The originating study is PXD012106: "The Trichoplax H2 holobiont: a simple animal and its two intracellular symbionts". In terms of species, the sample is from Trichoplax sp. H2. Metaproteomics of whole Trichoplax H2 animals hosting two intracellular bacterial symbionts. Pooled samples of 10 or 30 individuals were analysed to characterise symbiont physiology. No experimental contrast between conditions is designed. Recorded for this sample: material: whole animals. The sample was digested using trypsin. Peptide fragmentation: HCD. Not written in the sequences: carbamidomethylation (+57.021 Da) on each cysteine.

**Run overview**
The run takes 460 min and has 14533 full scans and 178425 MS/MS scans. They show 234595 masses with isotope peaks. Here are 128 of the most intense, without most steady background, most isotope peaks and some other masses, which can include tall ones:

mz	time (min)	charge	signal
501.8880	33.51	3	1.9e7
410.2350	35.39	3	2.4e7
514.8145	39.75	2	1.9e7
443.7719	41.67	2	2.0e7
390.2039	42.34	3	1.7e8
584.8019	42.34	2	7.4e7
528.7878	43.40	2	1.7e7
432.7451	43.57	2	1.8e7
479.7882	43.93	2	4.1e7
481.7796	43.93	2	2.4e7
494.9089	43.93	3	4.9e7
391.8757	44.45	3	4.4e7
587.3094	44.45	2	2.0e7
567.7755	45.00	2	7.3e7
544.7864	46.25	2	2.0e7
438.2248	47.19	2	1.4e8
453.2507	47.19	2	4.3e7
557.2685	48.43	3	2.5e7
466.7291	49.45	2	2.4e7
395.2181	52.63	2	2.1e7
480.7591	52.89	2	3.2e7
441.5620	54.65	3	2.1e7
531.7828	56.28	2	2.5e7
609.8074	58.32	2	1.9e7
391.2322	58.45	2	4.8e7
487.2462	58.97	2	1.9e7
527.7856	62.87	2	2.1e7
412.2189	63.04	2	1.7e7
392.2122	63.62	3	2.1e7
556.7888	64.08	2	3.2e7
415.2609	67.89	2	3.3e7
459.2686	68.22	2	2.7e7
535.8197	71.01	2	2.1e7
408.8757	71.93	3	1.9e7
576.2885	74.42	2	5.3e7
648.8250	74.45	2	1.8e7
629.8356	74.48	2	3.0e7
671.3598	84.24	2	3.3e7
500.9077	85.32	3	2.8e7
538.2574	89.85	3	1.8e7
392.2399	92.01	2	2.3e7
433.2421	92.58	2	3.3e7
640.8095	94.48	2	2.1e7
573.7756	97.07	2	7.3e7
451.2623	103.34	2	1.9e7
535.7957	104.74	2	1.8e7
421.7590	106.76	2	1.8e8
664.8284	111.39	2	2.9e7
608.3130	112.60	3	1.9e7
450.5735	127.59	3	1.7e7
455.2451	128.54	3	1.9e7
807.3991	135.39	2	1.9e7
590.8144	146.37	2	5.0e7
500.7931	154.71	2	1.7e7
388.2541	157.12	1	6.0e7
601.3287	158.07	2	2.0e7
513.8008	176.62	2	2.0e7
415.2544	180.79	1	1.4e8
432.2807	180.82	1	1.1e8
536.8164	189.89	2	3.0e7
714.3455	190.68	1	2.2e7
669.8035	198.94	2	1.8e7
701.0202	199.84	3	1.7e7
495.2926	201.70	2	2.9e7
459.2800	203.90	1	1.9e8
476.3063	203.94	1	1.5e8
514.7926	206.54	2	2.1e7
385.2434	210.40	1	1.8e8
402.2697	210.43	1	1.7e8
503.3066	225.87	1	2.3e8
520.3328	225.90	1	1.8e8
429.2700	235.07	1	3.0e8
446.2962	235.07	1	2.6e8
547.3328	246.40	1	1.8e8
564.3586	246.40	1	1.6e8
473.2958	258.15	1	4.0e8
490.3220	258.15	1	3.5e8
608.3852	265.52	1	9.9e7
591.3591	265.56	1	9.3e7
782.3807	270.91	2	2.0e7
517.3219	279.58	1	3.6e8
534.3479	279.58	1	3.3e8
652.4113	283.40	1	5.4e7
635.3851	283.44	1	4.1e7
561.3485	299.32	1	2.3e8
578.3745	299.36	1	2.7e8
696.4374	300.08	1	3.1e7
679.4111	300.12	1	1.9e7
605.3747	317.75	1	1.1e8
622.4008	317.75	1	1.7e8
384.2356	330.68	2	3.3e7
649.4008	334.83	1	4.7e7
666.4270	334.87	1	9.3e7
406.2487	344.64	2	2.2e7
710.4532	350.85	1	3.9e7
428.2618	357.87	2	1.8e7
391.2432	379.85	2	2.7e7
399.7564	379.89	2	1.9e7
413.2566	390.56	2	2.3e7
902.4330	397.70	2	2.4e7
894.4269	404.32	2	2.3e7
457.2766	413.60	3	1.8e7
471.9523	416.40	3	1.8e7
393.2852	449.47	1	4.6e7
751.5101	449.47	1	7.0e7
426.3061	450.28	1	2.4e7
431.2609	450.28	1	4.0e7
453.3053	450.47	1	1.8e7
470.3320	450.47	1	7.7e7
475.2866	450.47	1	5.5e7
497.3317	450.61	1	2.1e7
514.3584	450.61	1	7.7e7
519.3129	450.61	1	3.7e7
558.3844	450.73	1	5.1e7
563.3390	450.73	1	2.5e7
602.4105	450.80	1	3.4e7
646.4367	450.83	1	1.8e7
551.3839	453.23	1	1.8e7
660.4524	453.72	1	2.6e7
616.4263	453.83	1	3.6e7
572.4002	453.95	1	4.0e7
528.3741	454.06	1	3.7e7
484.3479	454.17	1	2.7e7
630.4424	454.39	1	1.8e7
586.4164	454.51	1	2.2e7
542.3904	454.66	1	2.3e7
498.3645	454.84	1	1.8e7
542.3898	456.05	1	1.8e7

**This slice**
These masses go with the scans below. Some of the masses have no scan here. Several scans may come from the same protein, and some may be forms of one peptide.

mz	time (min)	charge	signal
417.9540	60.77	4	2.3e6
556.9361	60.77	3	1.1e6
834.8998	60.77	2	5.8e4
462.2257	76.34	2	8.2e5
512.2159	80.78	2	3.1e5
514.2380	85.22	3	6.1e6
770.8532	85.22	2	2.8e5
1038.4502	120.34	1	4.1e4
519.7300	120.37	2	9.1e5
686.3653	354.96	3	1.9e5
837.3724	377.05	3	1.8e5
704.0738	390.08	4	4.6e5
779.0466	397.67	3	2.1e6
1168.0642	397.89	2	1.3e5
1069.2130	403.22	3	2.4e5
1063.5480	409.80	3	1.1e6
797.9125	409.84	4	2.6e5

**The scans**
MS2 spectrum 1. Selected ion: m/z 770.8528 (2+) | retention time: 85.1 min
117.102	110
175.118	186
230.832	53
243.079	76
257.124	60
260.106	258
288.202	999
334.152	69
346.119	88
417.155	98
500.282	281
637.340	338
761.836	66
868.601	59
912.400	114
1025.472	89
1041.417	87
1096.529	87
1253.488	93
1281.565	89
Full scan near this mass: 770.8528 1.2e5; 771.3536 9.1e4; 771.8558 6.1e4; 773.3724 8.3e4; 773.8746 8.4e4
Peak labels:
  175.118 y1 +R
  288.202 y2 +I
  500.282 y4 +PD
  637.340 y5 +H
  912.400 y7 +CD
  1025.472 y8 +I
  1096.529 y9 +A
  260.106 b2 +VC
  1041.417 b9
  1253.488 b11 +PD
  761.836 precursor-18(2+)
  257.124 internal GQA
  346.119 internal CGQ
  417.155 internal CGQA
Proposed sequence: VCGQAICDHPDIR, probability 99%

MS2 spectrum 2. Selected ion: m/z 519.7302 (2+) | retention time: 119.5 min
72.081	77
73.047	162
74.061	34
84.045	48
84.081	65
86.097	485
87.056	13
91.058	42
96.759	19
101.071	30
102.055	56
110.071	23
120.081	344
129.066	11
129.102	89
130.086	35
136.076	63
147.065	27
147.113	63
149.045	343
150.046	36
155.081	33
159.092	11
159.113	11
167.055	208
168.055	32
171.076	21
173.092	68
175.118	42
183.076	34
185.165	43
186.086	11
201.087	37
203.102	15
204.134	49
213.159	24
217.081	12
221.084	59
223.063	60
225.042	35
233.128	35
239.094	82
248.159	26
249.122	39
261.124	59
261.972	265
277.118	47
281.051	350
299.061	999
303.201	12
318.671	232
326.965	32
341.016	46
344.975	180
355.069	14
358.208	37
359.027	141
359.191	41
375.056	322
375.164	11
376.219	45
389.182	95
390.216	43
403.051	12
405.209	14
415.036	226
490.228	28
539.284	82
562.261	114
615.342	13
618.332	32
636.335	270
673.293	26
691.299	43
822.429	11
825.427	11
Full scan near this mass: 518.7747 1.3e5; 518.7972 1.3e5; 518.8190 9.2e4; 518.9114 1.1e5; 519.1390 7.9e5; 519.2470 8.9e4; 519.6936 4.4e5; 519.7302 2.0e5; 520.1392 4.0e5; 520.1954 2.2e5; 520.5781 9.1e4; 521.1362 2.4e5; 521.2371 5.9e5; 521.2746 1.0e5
Peak labels:
  147.113 y1 +K
  204.134 y2 +G
  390.216 y3 +W
  562.261 y5 +GD
  691.299 y6 +E
  201.087 b2 +EA
  129.102 y1-18
  130.086 y1-17
  673.293 y6-18
  183.076 b2-18
  102.055 a1
  173.092 a2
  84.045 imm(E-18)
  84.081 imm(K-17)
  120.081 imm(F)
  159.092 imm(W)
Proposed sequence: EAFEGDWGK, probability 90%

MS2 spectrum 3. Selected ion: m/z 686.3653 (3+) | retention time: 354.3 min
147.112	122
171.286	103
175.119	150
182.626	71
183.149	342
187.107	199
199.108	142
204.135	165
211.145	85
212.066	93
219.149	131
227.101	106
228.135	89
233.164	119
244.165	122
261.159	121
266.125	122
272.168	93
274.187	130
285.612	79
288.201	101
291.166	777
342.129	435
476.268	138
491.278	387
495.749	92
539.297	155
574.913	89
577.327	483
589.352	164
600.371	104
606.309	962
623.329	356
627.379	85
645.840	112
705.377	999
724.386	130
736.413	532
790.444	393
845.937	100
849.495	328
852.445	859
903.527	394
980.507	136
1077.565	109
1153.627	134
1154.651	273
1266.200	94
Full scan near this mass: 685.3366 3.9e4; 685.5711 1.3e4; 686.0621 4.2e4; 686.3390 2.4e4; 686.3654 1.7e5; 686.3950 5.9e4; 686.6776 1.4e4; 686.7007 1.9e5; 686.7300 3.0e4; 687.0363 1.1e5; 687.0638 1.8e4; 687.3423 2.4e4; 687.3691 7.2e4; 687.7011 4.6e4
Peak labels:
  147.112 y1 +K
  204.135 y2 +G
  291.166 y3 +S
  491.278 y5 +SI
  606.309 y6 +D
  705.377 y7 +V
  852.445 y8 +F
  980.507 y9 +Q
  211.145 b2 +IP
  476.268 b4 +HQ
  589.352 b5 +L
  736.413 b6 +F
  849.495 b7 +I
  1077.565 b9 +NN
  539.297 b9(2+)
  187.107 y2-17
  183.149 a2
  228.135 internal IN
  233.164 internal LF-28
  261.159 internal LF
  266.125 internal HQ
  623.329 internal PHQLF
Proposed sequence: IPHQLFINNQFVDSISGK, probability 99%

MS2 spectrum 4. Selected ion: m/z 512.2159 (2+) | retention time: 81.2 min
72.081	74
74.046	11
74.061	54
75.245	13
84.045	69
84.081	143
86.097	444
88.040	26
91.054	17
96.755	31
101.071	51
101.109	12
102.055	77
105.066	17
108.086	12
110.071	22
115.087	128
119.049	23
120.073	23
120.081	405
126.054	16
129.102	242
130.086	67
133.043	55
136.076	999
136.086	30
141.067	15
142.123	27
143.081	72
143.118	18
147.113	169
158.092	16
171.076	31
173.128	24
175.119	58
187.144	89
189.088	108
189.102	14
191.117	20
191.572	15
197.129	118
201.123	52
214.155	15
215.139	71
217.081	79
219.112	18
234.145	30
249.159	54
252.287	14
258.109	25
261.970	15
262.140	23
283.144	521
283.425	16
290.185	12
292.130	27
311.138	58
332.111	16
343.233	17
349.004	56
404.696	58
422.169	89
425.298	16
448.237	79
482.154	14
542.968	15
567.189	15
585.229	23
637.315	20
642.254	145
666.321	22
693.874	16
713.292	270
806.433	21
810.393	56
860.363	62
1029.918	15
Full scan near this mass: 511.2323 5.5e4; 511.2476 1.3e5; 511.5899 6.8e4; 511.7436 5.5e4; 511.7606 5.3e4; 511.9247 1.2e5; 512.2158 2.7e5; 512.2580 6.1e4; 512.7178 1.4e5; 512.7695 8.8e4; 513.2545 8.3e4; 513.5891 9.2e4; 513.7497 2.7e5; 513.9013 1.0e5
Peak labels:
  147.113 y1 +K
  262.140 y2 +D
  422.169 y3 +C
  585.229 y4 +Y
  642.254 y5 +G
  713.292 y6 +A
  860.363 y7 +F
  311.138 b2 +YF
  129.102 y1-18
  130.086 y1-17
  283.144 a2
  191.117 internal FA-28
  219.112 internal FA
  292.130 internal AGY
  84.081 imm(K-17)
  88.040 imm(D)
  120.081 imm(F)
  133.043 imm(C(cam))
  136.076 imm(Y)
Proposed sequence: YFAGYCDK, probability 99%

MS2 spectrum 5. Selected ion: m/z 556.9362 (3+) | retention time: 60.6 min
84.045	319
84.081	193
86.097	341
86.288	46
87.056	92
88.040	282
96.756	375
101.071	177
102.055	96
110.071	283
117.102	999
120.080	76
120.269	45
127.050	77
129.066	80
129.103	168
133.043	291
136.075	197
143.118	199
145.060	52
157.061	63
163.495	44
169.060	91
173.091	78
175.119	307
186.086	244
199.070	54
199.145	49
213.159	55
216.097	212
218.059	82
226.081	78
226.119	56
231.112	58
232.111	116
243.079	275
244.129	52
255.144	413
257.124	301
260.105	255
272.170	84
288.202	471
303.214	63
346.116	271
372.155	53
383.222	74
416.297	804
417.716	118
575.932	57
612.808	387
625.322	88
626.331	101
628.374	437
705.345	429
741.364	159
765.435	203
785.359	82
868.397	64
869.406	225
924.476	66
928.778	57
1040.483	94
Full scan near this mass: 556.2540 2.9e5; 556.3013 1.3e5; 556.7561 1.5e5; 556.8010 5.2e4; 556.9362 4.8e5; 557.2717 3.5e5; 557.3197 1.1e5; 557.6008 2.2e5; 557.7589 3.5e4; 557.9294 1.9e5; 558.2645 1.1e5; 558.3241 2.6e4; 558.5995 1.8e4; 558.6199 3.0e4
Relative to scan 1, the neutral mass is about 128.10 Da heavier. Recurring here: scan 1's b2. Shifted by that mass: that scan's y1 to 303.214 (y2 here), y2 to 416.297 (y3 here), y4 to 628.374 (y5 here), y5 to 765.435 (y6 here), y7 to 1040.483 (y8 here).
Peak labels:
  303.214 y2 +RK
  416.297 y3 +I
  628.374 y5 +PD
  765.435 y6 +H
  383.222 y6(2+)
  1040.483 y8 +CD
  612.808 y10(2+) +AI
  705.345 y12(2+) +GQ
  785.359 y13(2+) +C
  260.105 b2 +VC
  129.103 y1-18
  232.111 a2
  257.124 internal GQA
  346.116 internal CGQ
  84.045 imm(Q-17)
  84.081 imm(K-17)
  86.097 imm(L/I)
  88.040 imm(D)
  101.071 imm(Q)
  110.071 imm(H)
  133.043 imm(C(cam))
Proposed sequence: VCGQAICDHPDIRK, probability 99%

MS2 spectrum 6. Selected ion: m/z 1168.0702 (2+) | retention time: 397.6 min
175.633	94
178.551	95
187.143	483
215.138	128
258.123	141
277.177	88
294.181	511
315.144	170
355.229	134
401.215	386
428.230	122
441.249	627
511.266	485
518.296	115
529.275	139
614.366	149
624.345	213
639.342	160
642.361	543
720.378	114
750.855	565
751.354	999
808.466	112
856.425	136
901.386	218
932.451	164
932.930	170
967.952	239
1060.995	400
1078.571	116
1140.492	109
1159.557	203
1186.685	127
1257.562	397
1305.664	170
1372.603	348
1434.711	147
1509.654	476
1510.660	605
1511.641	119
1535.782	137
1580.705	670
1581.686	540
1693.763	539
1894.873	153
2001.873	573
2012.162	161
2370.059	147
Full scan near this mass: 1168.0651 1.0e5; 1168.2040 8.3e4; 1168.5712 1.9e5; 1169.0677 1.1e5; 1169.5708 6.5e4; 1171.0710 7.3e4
Peak labels:
  294.181 y2 +FK
  441.249 y3 +F
  901.386 y7
  1257.562 y10 +NIE
  1372.603 y11 +D
  1509.654 y12 +H
  1580.705 y13 +A
  1693.763 y14 +L
  932.451 y16(2+) +GI
  967.952 y17(2+) +A
  1060.995 y18(2+) +W
  215.138 b2 +TI
  401.215 b3 +W
  529.275 b5 +AG
  642.361 b6 +I
  1078.571 b10
  1434.711 b13 +NIE
  1894.873 b17
  511.266 b5-18
  624.345 b6-18
  808.466 b8-18
  187.143 a2
  614.366 a6
  1159.557 precursor-17(2+)
  258.123 internal WA
  315.144 internal WAG
  428.230 internal IWAG
  1510.660 y12 isotope
Proposed sequence: TIWAGILAHDNIEDETDFFK, probability 99%

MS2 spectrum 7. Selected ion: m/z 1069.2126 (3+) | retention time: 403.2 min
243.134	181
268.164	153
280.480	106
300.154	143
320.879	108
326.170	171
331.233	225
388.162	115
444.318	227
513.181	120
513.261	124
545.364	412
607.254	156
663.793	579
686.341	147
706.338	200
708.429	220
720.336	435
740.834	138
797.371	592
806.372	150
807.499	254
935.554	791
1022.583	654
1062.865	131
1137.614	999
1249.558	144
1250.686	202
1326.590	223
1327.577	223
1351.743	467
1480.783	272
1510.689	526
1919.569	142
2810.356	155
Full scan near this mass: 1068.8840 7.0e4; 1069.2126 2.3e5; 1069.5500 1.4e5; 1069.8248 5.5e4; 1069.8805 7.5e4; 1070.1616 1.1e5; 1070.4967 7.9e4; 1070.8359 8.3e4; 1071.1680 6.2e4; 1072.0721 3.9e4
Peak labels:
  331.233 y3 +ALK
  444.318 y4 +L
  545.364 y5 +T
  708.429 y6 +Y
  807.499 y7 +V
  935.554 y9 +GA
  1022.583 y10 +S
  1137.614 y11 +D
  1250.686 y12 +L
  1351.743 y13 +T
  1480.783 y14 +E
  300.154 b3 +LAD
  1326.590 b11
  663.793 b11(2+)
  720.336 b12(2+) +L
  1510.689 b13 +A
  806.372 b14(2+) +T
  797.371 b14-18(2+)
  1062.865 precursor-18(3+)
  243.134 internal LE
Proposed sequence: LADLM(ox)EEHLEELATIETLDSGAVYTLALK selected as M+1, probability 99%

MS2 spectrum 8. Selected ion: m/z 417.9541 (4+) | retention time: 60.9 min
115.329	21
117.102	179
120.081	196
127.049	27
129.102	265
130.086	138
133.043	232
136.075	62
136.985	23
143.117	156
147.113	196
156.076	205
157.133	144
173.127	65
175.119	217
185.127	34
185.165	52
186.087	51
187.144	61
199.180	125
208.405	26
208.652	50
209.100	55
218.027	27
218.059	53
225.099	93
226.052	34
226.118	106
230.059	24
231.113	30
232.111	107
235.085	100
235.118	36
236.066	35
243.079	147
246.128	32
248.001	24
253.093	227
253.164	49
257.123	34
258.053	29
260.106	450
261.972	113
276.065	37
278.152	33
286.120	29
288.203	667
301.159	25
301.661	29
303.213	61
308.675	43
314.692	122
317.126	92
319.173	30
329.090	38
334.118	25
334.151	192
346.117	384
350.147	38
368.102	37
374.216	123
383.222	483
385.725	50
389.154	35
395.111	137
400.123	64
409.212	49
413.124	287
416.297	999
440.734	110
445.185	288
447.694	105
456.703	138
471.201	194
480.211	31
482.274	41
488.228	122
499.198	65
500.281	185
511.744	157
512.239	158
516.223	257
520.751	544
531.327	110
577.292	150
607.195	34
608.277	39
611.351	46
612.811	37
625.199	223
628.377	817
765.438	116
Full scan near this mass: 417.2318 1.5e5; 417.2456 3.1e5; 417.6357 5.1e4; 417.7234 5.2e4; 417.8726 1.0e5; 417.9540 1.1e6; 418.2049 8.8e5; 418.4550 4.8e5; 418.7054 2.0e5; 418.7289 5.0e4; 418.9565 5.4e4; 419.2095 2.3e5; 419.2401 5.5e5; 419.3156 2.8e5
Same neutral mass as scan 5, at another charge and at about the same time. The peaks in common include that scan's b2, y2, y3, y5, y6, y6(2+) and y10(2+).
Peak labels:
  147.113 y1 +K
  303.213 y2 +R
  416.297 y3 +I
  208.652 y3(2+)
  531.327 y4 +D
  628.377 y5 +P
  314.692 y5(2+)
  765.438 y6 +H
  383.222 y6(2+)
  440.734 y7(2+) +D
  520.751 y8(2+) +C
  577.292 y9(2+) +I
  612.811 y10(2+) +A
  260.106 b2 +VC
  317.126 b3 +G
  445.185 b4 +Q
  516.223 b5 +A
  129.102 y1-18
  130.086 y1-17
  611.351 y5-17
  374.216 y6-18(2+)
  511.744 y8-18(2+)
  512.239 y8-17(2+)
  499.198 b5-17
  232.111 a2
  488.228 a5
  157.133 internal AI-28
  185.127 internal AI
  186.087 internal GQ
  218.059 internal CG
  225.099 internal DH-28
  235.118 internal HP
  253.093 internal DH
  257.123 internal GQA
  276.065 internal CD
  346.117 internal CGQ
  350.147 internal DHP
  413.124 internal CDH
  482.274 internal PDIR
  133.043 imm(C(cam))
Proposed sequence: VCGQAICDHPDIRK, probability 99%

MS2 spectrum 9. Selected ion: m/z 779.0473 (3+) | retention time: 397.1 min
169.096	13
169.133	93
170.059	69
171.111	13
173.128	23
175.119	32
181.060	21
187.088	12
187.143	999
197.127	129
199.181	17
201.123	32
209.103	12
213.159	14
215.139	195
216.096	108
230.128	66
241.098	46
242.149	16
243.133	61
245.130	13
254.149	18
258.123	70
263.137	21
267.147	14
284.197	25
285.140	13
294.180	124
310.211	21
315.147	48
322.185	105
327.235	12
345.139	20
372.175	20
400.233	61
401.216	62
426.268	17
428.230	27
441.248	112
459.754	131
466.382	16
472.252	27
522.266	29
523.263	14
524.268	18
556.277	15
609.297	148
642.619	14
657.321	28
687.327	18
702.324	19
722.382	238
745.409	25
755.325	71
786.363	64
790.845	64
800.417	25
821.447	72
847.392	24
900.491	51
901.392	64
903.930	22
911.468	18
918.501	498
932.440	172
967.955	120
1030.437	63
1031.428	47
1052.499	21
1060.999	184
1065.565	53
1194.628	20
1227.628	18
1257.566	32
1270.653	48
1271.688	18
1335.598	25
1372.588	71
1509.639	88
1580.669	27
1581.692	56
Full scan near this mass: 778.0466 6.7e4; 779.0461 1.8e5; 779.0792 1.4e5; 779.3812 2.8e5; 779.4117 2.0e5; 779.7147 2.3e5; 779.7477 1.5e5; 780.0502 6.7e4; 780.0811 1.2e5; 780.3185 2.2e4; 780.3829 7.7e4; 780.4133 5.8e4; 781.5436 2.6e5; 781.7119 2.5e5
Same neutral mass as scan 6, in a different charge state. The peaks in common include that scan's y3, y7, y10, y11, y12, y16(2+), y17(2+) and y18(2+).
Peak labels:
  294.180 y2 +FK
  441.248 y3 +F
  556.277 y4 +D
  657.321 y5 +T
  786.363 y6 +E
  901.392 y7 +D
  1030.437 y8 +E
  1257.566 y10 +NI
  1372.588 y11 +D
  1509.639 y12 +H
  755.325 y12(2+)
  1580.669 y13 +A
  790.845 y13(2+)
  847.392 y14(2+) +L
  903.930 y15(2+) +I
  932.440 y16(2+) +G
  967.955 y17(2+) +A
  1060.999 y18(2+) +W
  215.139 b2 +TI
  401.216 b3 +W
  472.252 b4 +A
  197.127 b2-18
  187.143 a2
  171.111 internal GI
  209.103 internal AH
  230.128 internal WA-28
  242.149 internal AGI
  243.133 internal IE
  258.123 internal WA
  284.197 internal GIL
  315.147 internal WAG
  428.230 internal IWAG
Proposed sequence: TIWAGILAHDNIEDETDFFK, probability 99%
Likely co-fragmented peptide: SQEVDKIVLEEFPVISAEFR (3+, m/z 779.08): y1 175.119, b2 216.096, y2 322.185, b3 345.139, y4 522.266, y5 609.297, b6 687.327, y6 722.382, b7 800.417, y7 821.447, y8 918.501, y9 1065.565, b11 1270.653

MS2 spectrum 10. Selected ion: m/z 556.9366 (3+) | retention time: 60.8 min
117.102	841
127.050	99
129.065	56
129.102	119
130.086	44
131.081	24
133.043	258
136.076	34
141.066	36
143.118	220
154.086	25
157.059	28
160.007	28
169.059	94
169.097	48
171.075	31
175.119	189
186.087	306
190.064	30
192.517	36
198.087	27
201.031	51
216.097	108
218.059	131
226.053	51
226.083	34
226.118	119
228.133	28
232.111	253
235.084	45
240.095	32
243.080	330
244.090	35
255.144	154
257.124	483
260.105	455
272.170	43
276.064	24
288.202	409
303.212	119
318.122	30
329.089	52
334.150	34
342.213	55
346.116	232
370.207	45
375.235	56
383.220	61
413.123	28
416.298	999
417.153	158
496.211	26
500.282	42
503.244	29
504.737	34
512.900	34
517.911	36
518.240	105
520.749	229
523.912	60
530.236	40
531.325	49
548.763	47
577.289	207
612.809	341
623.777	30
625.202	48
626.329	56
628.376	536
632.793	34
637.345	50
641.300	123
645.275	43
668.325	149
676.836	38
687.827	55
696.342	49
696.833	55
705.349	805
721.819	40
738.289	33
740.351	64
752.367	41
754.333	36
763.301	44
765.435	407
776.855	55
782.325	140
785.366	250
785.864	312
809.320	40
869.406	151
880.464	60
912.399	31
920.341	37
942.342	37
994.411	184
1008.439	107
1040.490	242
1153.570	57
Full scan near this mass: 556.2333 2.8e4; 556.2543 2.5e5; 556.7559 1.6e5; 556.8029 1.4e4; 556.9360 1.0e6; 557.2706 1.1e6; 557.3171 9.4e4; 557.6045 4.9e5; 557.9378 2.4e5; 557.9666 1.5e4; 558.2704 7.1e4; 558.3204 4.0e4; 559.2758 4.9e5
The same neutral mass as scan 8, in a different charge state and at about the same time. The peaks in common include scan 8's y3, y4, y5, y6, y6(2+), y8(2+), y9(2+) and y10(2+).
Peak labels:
  303.212 y2 +RK
  416.298 y3 +I
  531.325 y4 +D
  628.376 y5 +P
  765.435 y6 +H
  383.220 y6(2+)
  880.464 y7 +D
  1040.490 y8 +C
  520.749 y8(2+)
  1153.570 y9 +I
  577.289 y9(2+)
  612.809 y10(2+) +A
  676.836 y11(2+) +Q
  705.349 y12(2+) +G
  785.366 y13(2+) +C
  523.912 y13(3+)
  260.105 b2 +VC
  129.102 y1-18
  130.086 y1-17
  668.325 y11-17(2+)
  696.342 y12-18(2+)
  696.833 y12-17(2+)
  776.855 y13-17(2+)
  232.111 a2
  186.087 internal GQ
  190.064 internal CG-28
  218.059 internal CG
  257.124 internal GQA
  276.064 internal CD
  346.116 internal CGQ
  370.207 internal GQAI
  413.123 internal CDH
  417.153 internal CGQA
  133.043 imm(C(cam))
  785.864 y13(2+) isotope
Proposed sequence: VCGQAICDHPDIRK, probability 99%

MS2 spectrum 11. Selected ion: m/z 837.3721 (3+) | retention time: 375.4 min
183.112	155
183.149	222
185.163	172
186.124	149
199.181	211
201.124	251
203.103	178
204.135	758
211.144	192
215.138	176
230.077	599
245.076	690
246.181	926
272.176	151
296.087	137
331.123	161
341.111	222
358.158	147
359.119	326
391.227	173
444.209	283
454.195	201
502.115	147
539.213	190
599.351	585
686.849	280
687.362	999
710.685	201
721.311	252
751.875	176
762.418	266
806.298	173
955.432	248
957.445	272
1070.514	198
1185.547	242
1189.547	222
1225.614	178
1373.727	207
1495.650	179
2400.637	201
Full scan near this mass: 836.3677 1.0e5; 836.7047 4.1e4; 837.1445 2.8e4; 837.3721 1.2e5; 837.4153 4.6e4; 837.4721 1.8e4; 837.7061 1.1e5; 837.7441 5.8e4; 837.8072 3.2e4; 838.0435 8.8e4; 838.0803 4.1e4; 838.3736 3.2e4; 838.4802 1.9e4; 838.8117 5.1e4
Peak labels:
  246.181 y2 +VK
  721.311 y6
  957.445 y8 +HV
  1070.514 y9 +L
  1185.547 y10 +D
  955.432 y16(2+)
  230.077 b3 +GGD
  359.119 b4 +E
  1189.547 y20-18(2+)
  341.111 b4-18
  454.195 b5-18
  331.123 a4
  358.158 internal DEL
  539.213 internal EFDF
Proposed sequence: GGDELEFDFESVDLHVNDMDVK, probability 90%

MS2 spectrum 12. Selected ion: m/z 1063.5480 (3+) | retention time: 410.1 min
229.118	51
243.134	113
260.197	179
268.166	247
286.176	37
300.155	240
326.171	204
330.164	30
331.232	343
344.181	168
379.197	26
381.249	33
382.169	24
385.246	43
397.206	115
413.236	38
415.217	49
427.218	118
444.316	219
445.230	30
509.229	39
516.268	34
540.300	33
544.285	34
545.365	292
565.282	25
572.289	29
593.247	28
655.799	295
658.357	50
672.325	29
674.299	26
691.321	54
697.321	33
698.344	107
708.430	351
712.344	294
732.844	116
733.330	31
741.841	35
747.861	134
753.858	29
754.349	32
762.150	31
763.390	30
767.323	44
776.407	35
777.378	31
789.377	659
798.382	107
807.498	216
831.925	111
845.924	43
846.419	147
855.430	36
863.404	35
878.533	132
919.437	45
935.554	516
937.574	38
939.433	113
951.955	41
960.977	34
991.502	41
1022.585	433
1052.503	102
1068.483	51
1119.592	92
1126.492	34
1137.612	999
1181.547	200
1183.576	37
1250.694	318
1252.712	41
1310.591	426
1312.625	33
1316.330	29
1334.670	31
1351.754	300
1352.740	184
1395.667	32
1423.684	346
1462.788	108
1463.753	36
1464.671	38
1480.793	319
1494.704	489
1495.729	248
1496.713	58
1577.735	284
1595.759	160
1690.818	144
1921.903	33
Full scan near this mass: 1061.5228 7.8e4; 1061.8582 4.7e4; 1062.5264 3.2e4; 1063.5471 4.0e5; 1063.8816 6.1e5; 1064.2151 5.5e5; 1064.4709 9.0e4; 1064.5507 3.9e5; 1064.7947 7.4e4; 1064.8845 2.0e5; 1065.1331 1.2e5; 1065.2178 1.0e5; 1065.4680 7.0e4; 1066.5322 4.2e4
Peak labels:
  260.197 y2 +LK
  331.232 y3 +A
  444.316 y4 +L
  545.365 y5 +T
  708.430 y6 +Y
  807.498 y7 +V
  878.533 y8 +A
  935.554 y9 +G
  1022.585 y10 +S
  1137.612 y11 +D
  1250.694 y12 +L
  1351.754 y13 +T
  1480.793 y14 +E
  300.155 b3 +LAD
  413.236 b4 +L
  544.285 b5 +M
  939.433 b8 +EEH
  1052.503 b9 +L
  1181.547 b10 +E
  1310.591 b11 +E
  655.799 b11(2+)
  1423.684 b12 +L
  712.344 b12(2+)
  1494.704 b13 +A
  747.861 b13(2+)
  1595.759 b14 +T
  798.382 b14(2+)
  919.437 b16(2+) +IE
  1119.592 y11-18
  1462.788 y14-18
  1463.753 y14-17
  1577.735 b14-18
  789.377 b14-18(2+)
  1690.818 b15-18
  845.924 b15-18(2+)
  960.977 b17-18(2+)
  385.246 a4
  229.118 internal DL
  243.134 internal LE
  268.166 internal LAT-18
  286.176 internal LAT
  326.171 internal TIE-18
  330.164 internal TLD
  344.181 internal TIE
  415.217 internal ELAT
  445.230 internal TIET
Proposed sequence: LADLMEEHLEELATIETLDSGAVYTLALK, probability 99%

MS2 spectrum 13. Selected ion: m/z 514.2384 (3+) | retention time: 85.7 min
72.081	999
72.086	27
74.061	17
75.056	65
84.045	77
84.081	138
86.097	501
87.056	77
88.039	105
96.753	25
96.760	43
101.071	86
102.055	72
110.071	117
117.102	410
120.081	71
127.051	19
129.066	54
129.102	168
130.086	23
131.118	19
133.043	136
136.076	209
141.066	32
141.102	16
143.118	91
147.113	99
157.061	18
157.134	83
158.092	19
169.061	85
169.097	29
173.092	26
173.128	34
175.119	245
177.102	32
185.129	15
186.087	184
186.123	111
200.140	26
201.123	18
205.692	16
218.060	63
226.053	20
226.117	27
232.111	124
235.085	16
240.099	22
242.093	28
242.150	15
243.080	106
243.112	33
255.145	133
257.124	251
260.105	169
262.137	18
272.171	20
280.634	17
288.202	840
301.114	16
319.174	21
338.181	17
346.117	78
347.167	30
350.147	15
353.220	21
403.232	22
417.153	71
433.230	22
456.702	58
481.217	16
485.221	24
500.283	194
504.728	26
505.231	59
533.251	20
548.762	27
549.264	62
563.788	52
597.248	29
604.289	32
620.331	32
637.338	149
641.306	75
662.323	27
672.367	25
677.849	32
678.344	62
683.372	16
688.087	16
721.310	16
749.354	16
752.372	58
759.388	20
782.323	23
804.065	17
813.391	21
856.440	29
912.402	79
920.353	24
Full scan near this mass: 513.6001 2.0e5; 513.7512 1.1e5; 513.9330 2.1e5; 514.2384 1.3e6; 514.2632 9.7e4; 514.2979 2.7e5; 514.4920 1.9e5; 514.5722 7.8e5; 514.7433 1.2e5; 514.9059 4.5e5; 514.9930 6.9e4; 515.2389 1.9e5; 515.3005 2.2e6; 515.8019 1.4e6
Same neutral mass as scan 1, at another charge. Recurring here: scan 1's b2, y1, y2, y4, y5 and y7.
Peak labels:
  175.119 y1 +R
  288.202 y2 +I
  403.232 y3 +D
  500.283 y4 +P
  637.338 y5 +H
  319.174 y5(2+)
  752.372 y6 +D
  912.402 y7 +C
  456.702 y7(2+)
  548.762 y9(2+) +AI
  641.306 y11(2+) +GQ
  721.310 y12(2+) +C
  481.217 y12(3+)
  260.105 b2 +VC
  158.092 y1-17
  504.728 y8-17(2+)
  604.289 y10-17(2+)
  242.093 b2-18
  232.111 a2
  157.134 internal AI-28
  185.129 internal AI
  186.087 internal GQ
  218.060 internal CG
  257.124 internal GQA
  346.117 internal CGQ
  350.147 internal DHP
  417.153 internal CGQA
  72.081 imm(V)
  84.045 imm(Q-17)
  86.097 imm(L/I)
  88.039 imm(D)
  101.071 imm(Q)
  110.071 imm(H)
  133.043 imm(C(cam))
Proposed sequence: VCGQAICDHPDIR, probability 99%

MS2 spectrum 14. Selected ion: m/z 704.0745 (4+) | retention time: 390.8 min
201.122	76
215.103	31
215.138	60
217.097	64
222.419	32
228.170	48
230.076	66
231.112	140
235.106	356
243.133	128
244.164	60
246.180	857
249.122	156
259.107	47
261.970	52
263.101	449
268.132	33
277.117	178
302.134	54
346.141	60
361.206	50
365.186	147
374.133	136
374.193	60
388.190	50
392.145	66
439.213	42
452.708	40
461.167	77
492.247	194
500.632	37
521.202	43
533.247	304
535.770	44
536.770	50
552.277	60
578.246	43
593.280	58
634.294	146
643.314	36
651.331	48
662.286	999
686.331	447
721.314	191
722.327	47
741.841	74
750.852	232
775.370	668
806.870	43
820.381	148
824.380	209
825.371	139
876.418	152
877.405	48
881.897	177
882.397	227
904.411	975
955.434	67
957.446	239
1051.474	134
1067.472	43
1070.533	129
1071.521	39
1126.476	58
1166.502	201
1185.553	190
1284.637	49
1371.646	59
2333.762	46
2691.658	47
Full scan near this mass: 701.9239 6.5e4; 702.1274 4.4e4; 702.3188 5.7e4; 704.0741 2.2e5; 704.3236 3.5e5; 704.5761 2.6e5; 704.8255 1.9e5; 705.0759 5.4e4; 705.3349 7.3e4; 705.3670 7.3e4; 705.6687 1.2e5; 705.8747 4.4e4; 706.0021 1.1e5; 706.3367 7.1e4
Relative to scan 11, the neutral mass is about 303.17 Da heavier. Shared peaks include that scan's y2, y6, y8, y9, y10 and y16(2+). Shifted by that mass: that scan's b3 to 533.247 (b5 here), b4 to 662.286 (b6 here).
Peak labels:
  246.180 y2 +VK
  361.206 y3 +D
  492.247 y4 +M
  721.314 y6 +ND
  820.381 y7 +V
  957.446 y8 +H
  1070.533 y9 +L
  535.770 y9(2+)
  1185.553 y10 +D
  593.280 y10(2+)
  1284.637 y11 +V
  1371.646 y12 +S
  686.331 y12(2+)
  750.852 y13(2+) +E
  824.380 y14(2+) +F
  881.897 y15(2+) +D
  955.434 y16(2+) +F
  533.247 b5
  662.286 b6 +E
  775.370 b7 +L
  388.190 b7(2+)
  904.411 b8 +E
  452.708 b8(2+)
  1051.474 b9 +F
  1166.502 b10 +D
  228.170 y2-18
  634.294 y11-17(2+)
  741.841 y13-18(2+)
  876.418 a8
  215.103 internal VD
  215.138 internal EL-28
  230.076 internal ND
  235.106 internal FD-28
  243.133 internal EL
  249.122 internal EF-28
  259.107 internal EF-18
  263.101 internal FD
  277.117 internal EF
  302.134 internal SVD
  346.141 internal MDV
  374.133 internal EFD-18
  392.145 internal EFD
  461.167 internal DMDV
  882.397 y15(2+) isotope
Proposed sequence: FRGGDELEFDFESVDLHVNDMDVK, probability 99%

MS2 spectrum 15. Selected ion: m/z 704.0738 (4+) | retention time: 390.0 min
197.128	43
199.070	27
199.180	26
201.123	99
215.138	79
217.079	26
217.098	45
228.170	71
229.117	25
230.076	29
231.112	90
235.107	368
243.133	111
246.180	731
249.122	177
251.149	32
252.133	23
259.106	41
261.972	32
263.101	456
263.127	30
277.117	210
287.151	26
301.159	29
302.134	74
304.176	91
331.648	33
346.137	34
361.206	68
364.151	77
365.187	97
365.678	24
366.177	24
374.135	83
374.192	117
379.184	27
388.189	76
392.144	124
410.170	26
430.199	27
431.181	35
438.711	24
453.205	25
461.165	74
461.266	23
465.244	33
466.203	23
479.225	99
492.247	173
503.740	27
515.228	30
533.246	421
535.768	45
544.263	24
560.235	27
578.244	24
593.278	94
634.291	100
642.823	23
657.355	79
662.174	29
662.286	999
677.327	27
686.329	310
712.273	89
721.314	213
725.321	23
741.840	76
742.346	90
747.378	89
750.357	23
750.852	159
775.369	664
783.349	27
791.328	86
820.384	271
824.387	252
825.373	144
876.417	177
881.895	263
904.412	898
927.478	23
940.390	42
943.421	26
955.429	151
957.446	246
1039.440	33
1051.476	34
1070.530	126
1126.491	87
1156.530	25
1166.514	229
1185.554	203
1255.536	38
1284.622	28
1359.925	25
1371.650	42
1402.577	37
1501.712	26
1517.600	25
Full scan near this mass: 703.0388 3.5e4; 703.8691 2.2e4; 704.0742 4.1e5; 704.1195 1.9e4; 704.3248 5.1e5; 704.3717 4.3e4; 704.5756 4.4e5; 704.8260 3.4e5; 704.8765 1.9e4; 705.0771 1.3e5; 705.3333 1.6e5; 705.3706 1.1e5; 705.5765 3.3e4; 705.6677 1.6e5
The same precursor as scan 14. The peaks in common include that scan's y10(2+), y11, y12, y12(2+), y13(2+), y14(2+), y15(2+) and y16(2+).
Peak labels:
  246.180 y2 +VK
  361.206 y3 +D
  492.247 y4 +M
  721.314 y6 +ND
  820.384 y7 +V
  957.446 y8 +H
  479.225 y8(2+)
  1070.530 y9 +L
  535.768 y9(2+)
  1185.554 y10 +D
  593.278 y10(2+)
  1284.622 y11 +V
  642.823 y11(2+)
  1371.650 y12 +S
  686.329 y12(2+)
  750.852 y13(2+) +E
  824.387 y14(2+) +F
  881.895 y15(2+) +D
  955.429 y16(2+) +F
  1255.536 y22(2+)
  304.176 b2 +FR
  533.246 b5 +GGD
  662.286 b6 +E
  331.648 b6(2+)
  775.369 b7 +L
  388.189 b7(2+)
  904.412 b8 +E
  1051.476 b9 +F
  1166.514 b10 +D
  228.170 y2-18
  634.291 y11-17(2+)
  677.327 y12-18(2+)
  741.840 y13-18(2+)
  742.346 y13-17(2+)
  287.151 b2-17
  515.228 b5-18
  379.184 b7-18(2+)
  747.378 a7
  876.417 a8
  199.070 internal ES-18
  201.123 internal DL-28
  215.138 internal EL-28
  217.079 internal ES
  229.117 internal DL
  230.076 internal ND
  235.107 internal FD-28
  243.133 internal EL
  249.122 internal EF-28
  251.149 internal LH
  259.106 internal EF-18
  263.101 internal FD
  277.117 internal EF
  302.134 internal SVD
  346.137 internal FES-18
  364.151 internal FES
  366.177 internal DLH
  374.135 internal EFD-18
  392.144 internal EFD
  410.170 internal FDF
  465.244 internal VDLH
  466.203 internal HVND
Proposed sequence: FRGGDELEFDFESVDLHVNDMDVK, probability 99%

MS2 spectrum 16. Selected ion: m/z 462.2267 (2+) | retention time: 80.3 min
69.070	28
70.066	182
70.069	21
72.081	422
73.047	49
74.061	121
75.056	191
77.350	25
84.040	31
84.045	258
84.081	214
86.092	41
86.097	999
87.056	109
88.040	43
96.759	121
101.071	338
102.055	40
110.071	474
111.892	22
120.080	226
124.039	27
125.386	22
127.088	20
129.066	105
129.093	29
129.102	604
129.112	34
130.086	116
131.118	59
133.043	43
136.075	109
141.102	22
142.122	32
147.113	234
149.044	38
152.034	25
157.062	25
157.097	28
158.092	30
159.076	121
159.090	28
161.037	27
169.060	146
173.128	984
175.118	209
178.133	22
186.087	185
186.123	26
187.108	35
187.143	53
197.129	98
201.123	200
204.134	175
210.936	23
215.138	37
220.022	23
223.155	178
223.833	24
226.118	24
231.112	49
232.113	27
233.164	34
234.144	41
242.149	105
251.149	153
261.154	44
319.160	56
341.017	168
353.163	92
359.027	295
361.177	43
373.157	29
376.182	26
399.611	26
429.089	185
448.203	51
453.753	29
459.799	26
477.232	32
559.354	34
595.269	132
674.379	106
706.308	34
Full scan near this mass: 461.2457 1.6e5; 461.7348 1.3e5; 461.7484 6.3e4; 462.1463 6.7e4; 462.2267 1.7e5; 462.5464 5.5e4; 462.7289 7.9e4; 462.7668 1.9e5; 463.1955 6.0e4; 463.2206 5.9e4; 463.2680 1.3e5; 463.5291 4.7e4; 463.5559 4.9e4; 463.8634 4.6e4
Peak labels:
  147.113 y1 +K
  204.134 y2 +G
  319.160 y3 +D
  448.203 y4 +E
  595.269 y5 +F
  201.123 b2 +SL
  129.102 y1-18
  130.086 y1-17
  186.123 y2-18
  187.108 y2-17
  706.308 y6-17
  353.163 y6-18(2+)
  173.128 a2
  84.045 imm(E-18)
  84.081 imm(K-17)
  86.097 imm(L/I)
  88.040 imm(D)
  101.071 imm(Q)
  102.055 imm(E)
  120.080 imm(F)
Proposed sequence: SLQFEDGK, probability 99%

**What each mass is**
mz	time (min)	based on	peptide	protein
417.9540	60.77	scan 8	VCGQAICDHPDIRK	10-formyltetrahydrofolate dehydrogenase (B3RUH8)
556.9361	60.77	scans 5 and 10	VCGQAICDHPDIRK	10-formyltetrahydrofolate dehydrogenase (B3RUH8)
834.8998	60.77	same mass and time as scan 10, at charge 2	VCGQAICDHPDIRK	10-formyltetrahydrofolate dehydrogenase (B3RUH8)
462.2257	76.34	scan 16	SLQFEDGK	10-formyltetrahydrofolate dehydrogenase (B3RUH8)
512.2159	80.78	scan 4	YFAGYCDK	10-formyltetrahydrofolate dehydrogenase (B3RUH8)
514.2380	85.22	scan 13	VCGQAICDHPDIR	10-formyltetrahydrofolate dehydrogenase (B3RUH8)
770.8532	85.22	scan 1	VCGQAICDHPDIR	10-formyltetrahydrofolate dehydrogenase (B3RUH8)
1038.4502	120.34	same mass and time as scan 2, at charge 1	EAFEGDWGK	10-formyltetrahydrofolate dehydrogenase (B3RUH8)
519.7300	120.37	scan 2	EAFEGDWGK	10-formyltetrahydrofolate dehydrogenase (B3RUH8)
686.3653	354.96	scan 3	IPHQLFINNQFVDSISGK	10-formyltetrahydrofolate dehydrogenase (B3RUH8)
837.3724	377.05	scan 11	GGDELEFDFESVDLHVNDMDVK	10-formyltetrahydrofolate dehydrogenase (B3RUH8)
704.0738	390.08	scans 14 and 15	FRGGDELEFDFESVDLHVNDMDVK	10-formyltetrahydrofolate dehydrogenase (B3RUH8)
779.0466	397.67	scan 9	TIWAGILAHDNIEDETDFFK	10-formyltetrahydrofolate dehydrogenase (B3RUH8)
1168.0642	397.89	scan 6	TIWAGILAHDNIEDETDFFK	10-formyltetrahydrofolate dehydrogenase (B3RUH8)
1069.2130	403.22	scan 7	LADLM(ox)EEHLEELATIETLDSGAVYTLALK selected as M+1	10-formyltetrahydrofolate dehydrogenase (B3RUH8)
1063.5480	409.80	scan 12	LADLMEEHLEELATIETLDSGAVYTLALK	10-formyltetrahydrofolate dehydrogenase (B3RUH8)
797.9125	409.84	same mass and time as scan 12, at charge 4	LADLMEEHLEELATIETLDSGAVYTLALK	10-formyltetrahydrofolate dehydrogenase (B3RUH8)

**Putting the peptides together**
- Scans 1, 2, 3, 4, 5, 6, 7, 8, 9, 10, 11, 12, 13, 14, 15 and 16: 10 peptides of 10-formyltetrahydrofolate dehydrogenase (TRIADDRAFT_37496, B3RUH8, Trichoplax adhaerens). These scans cover residues 312-319, 351-370, 415-456, 489-497, 510-538, 550-557 and 650-663 of its 921 residues.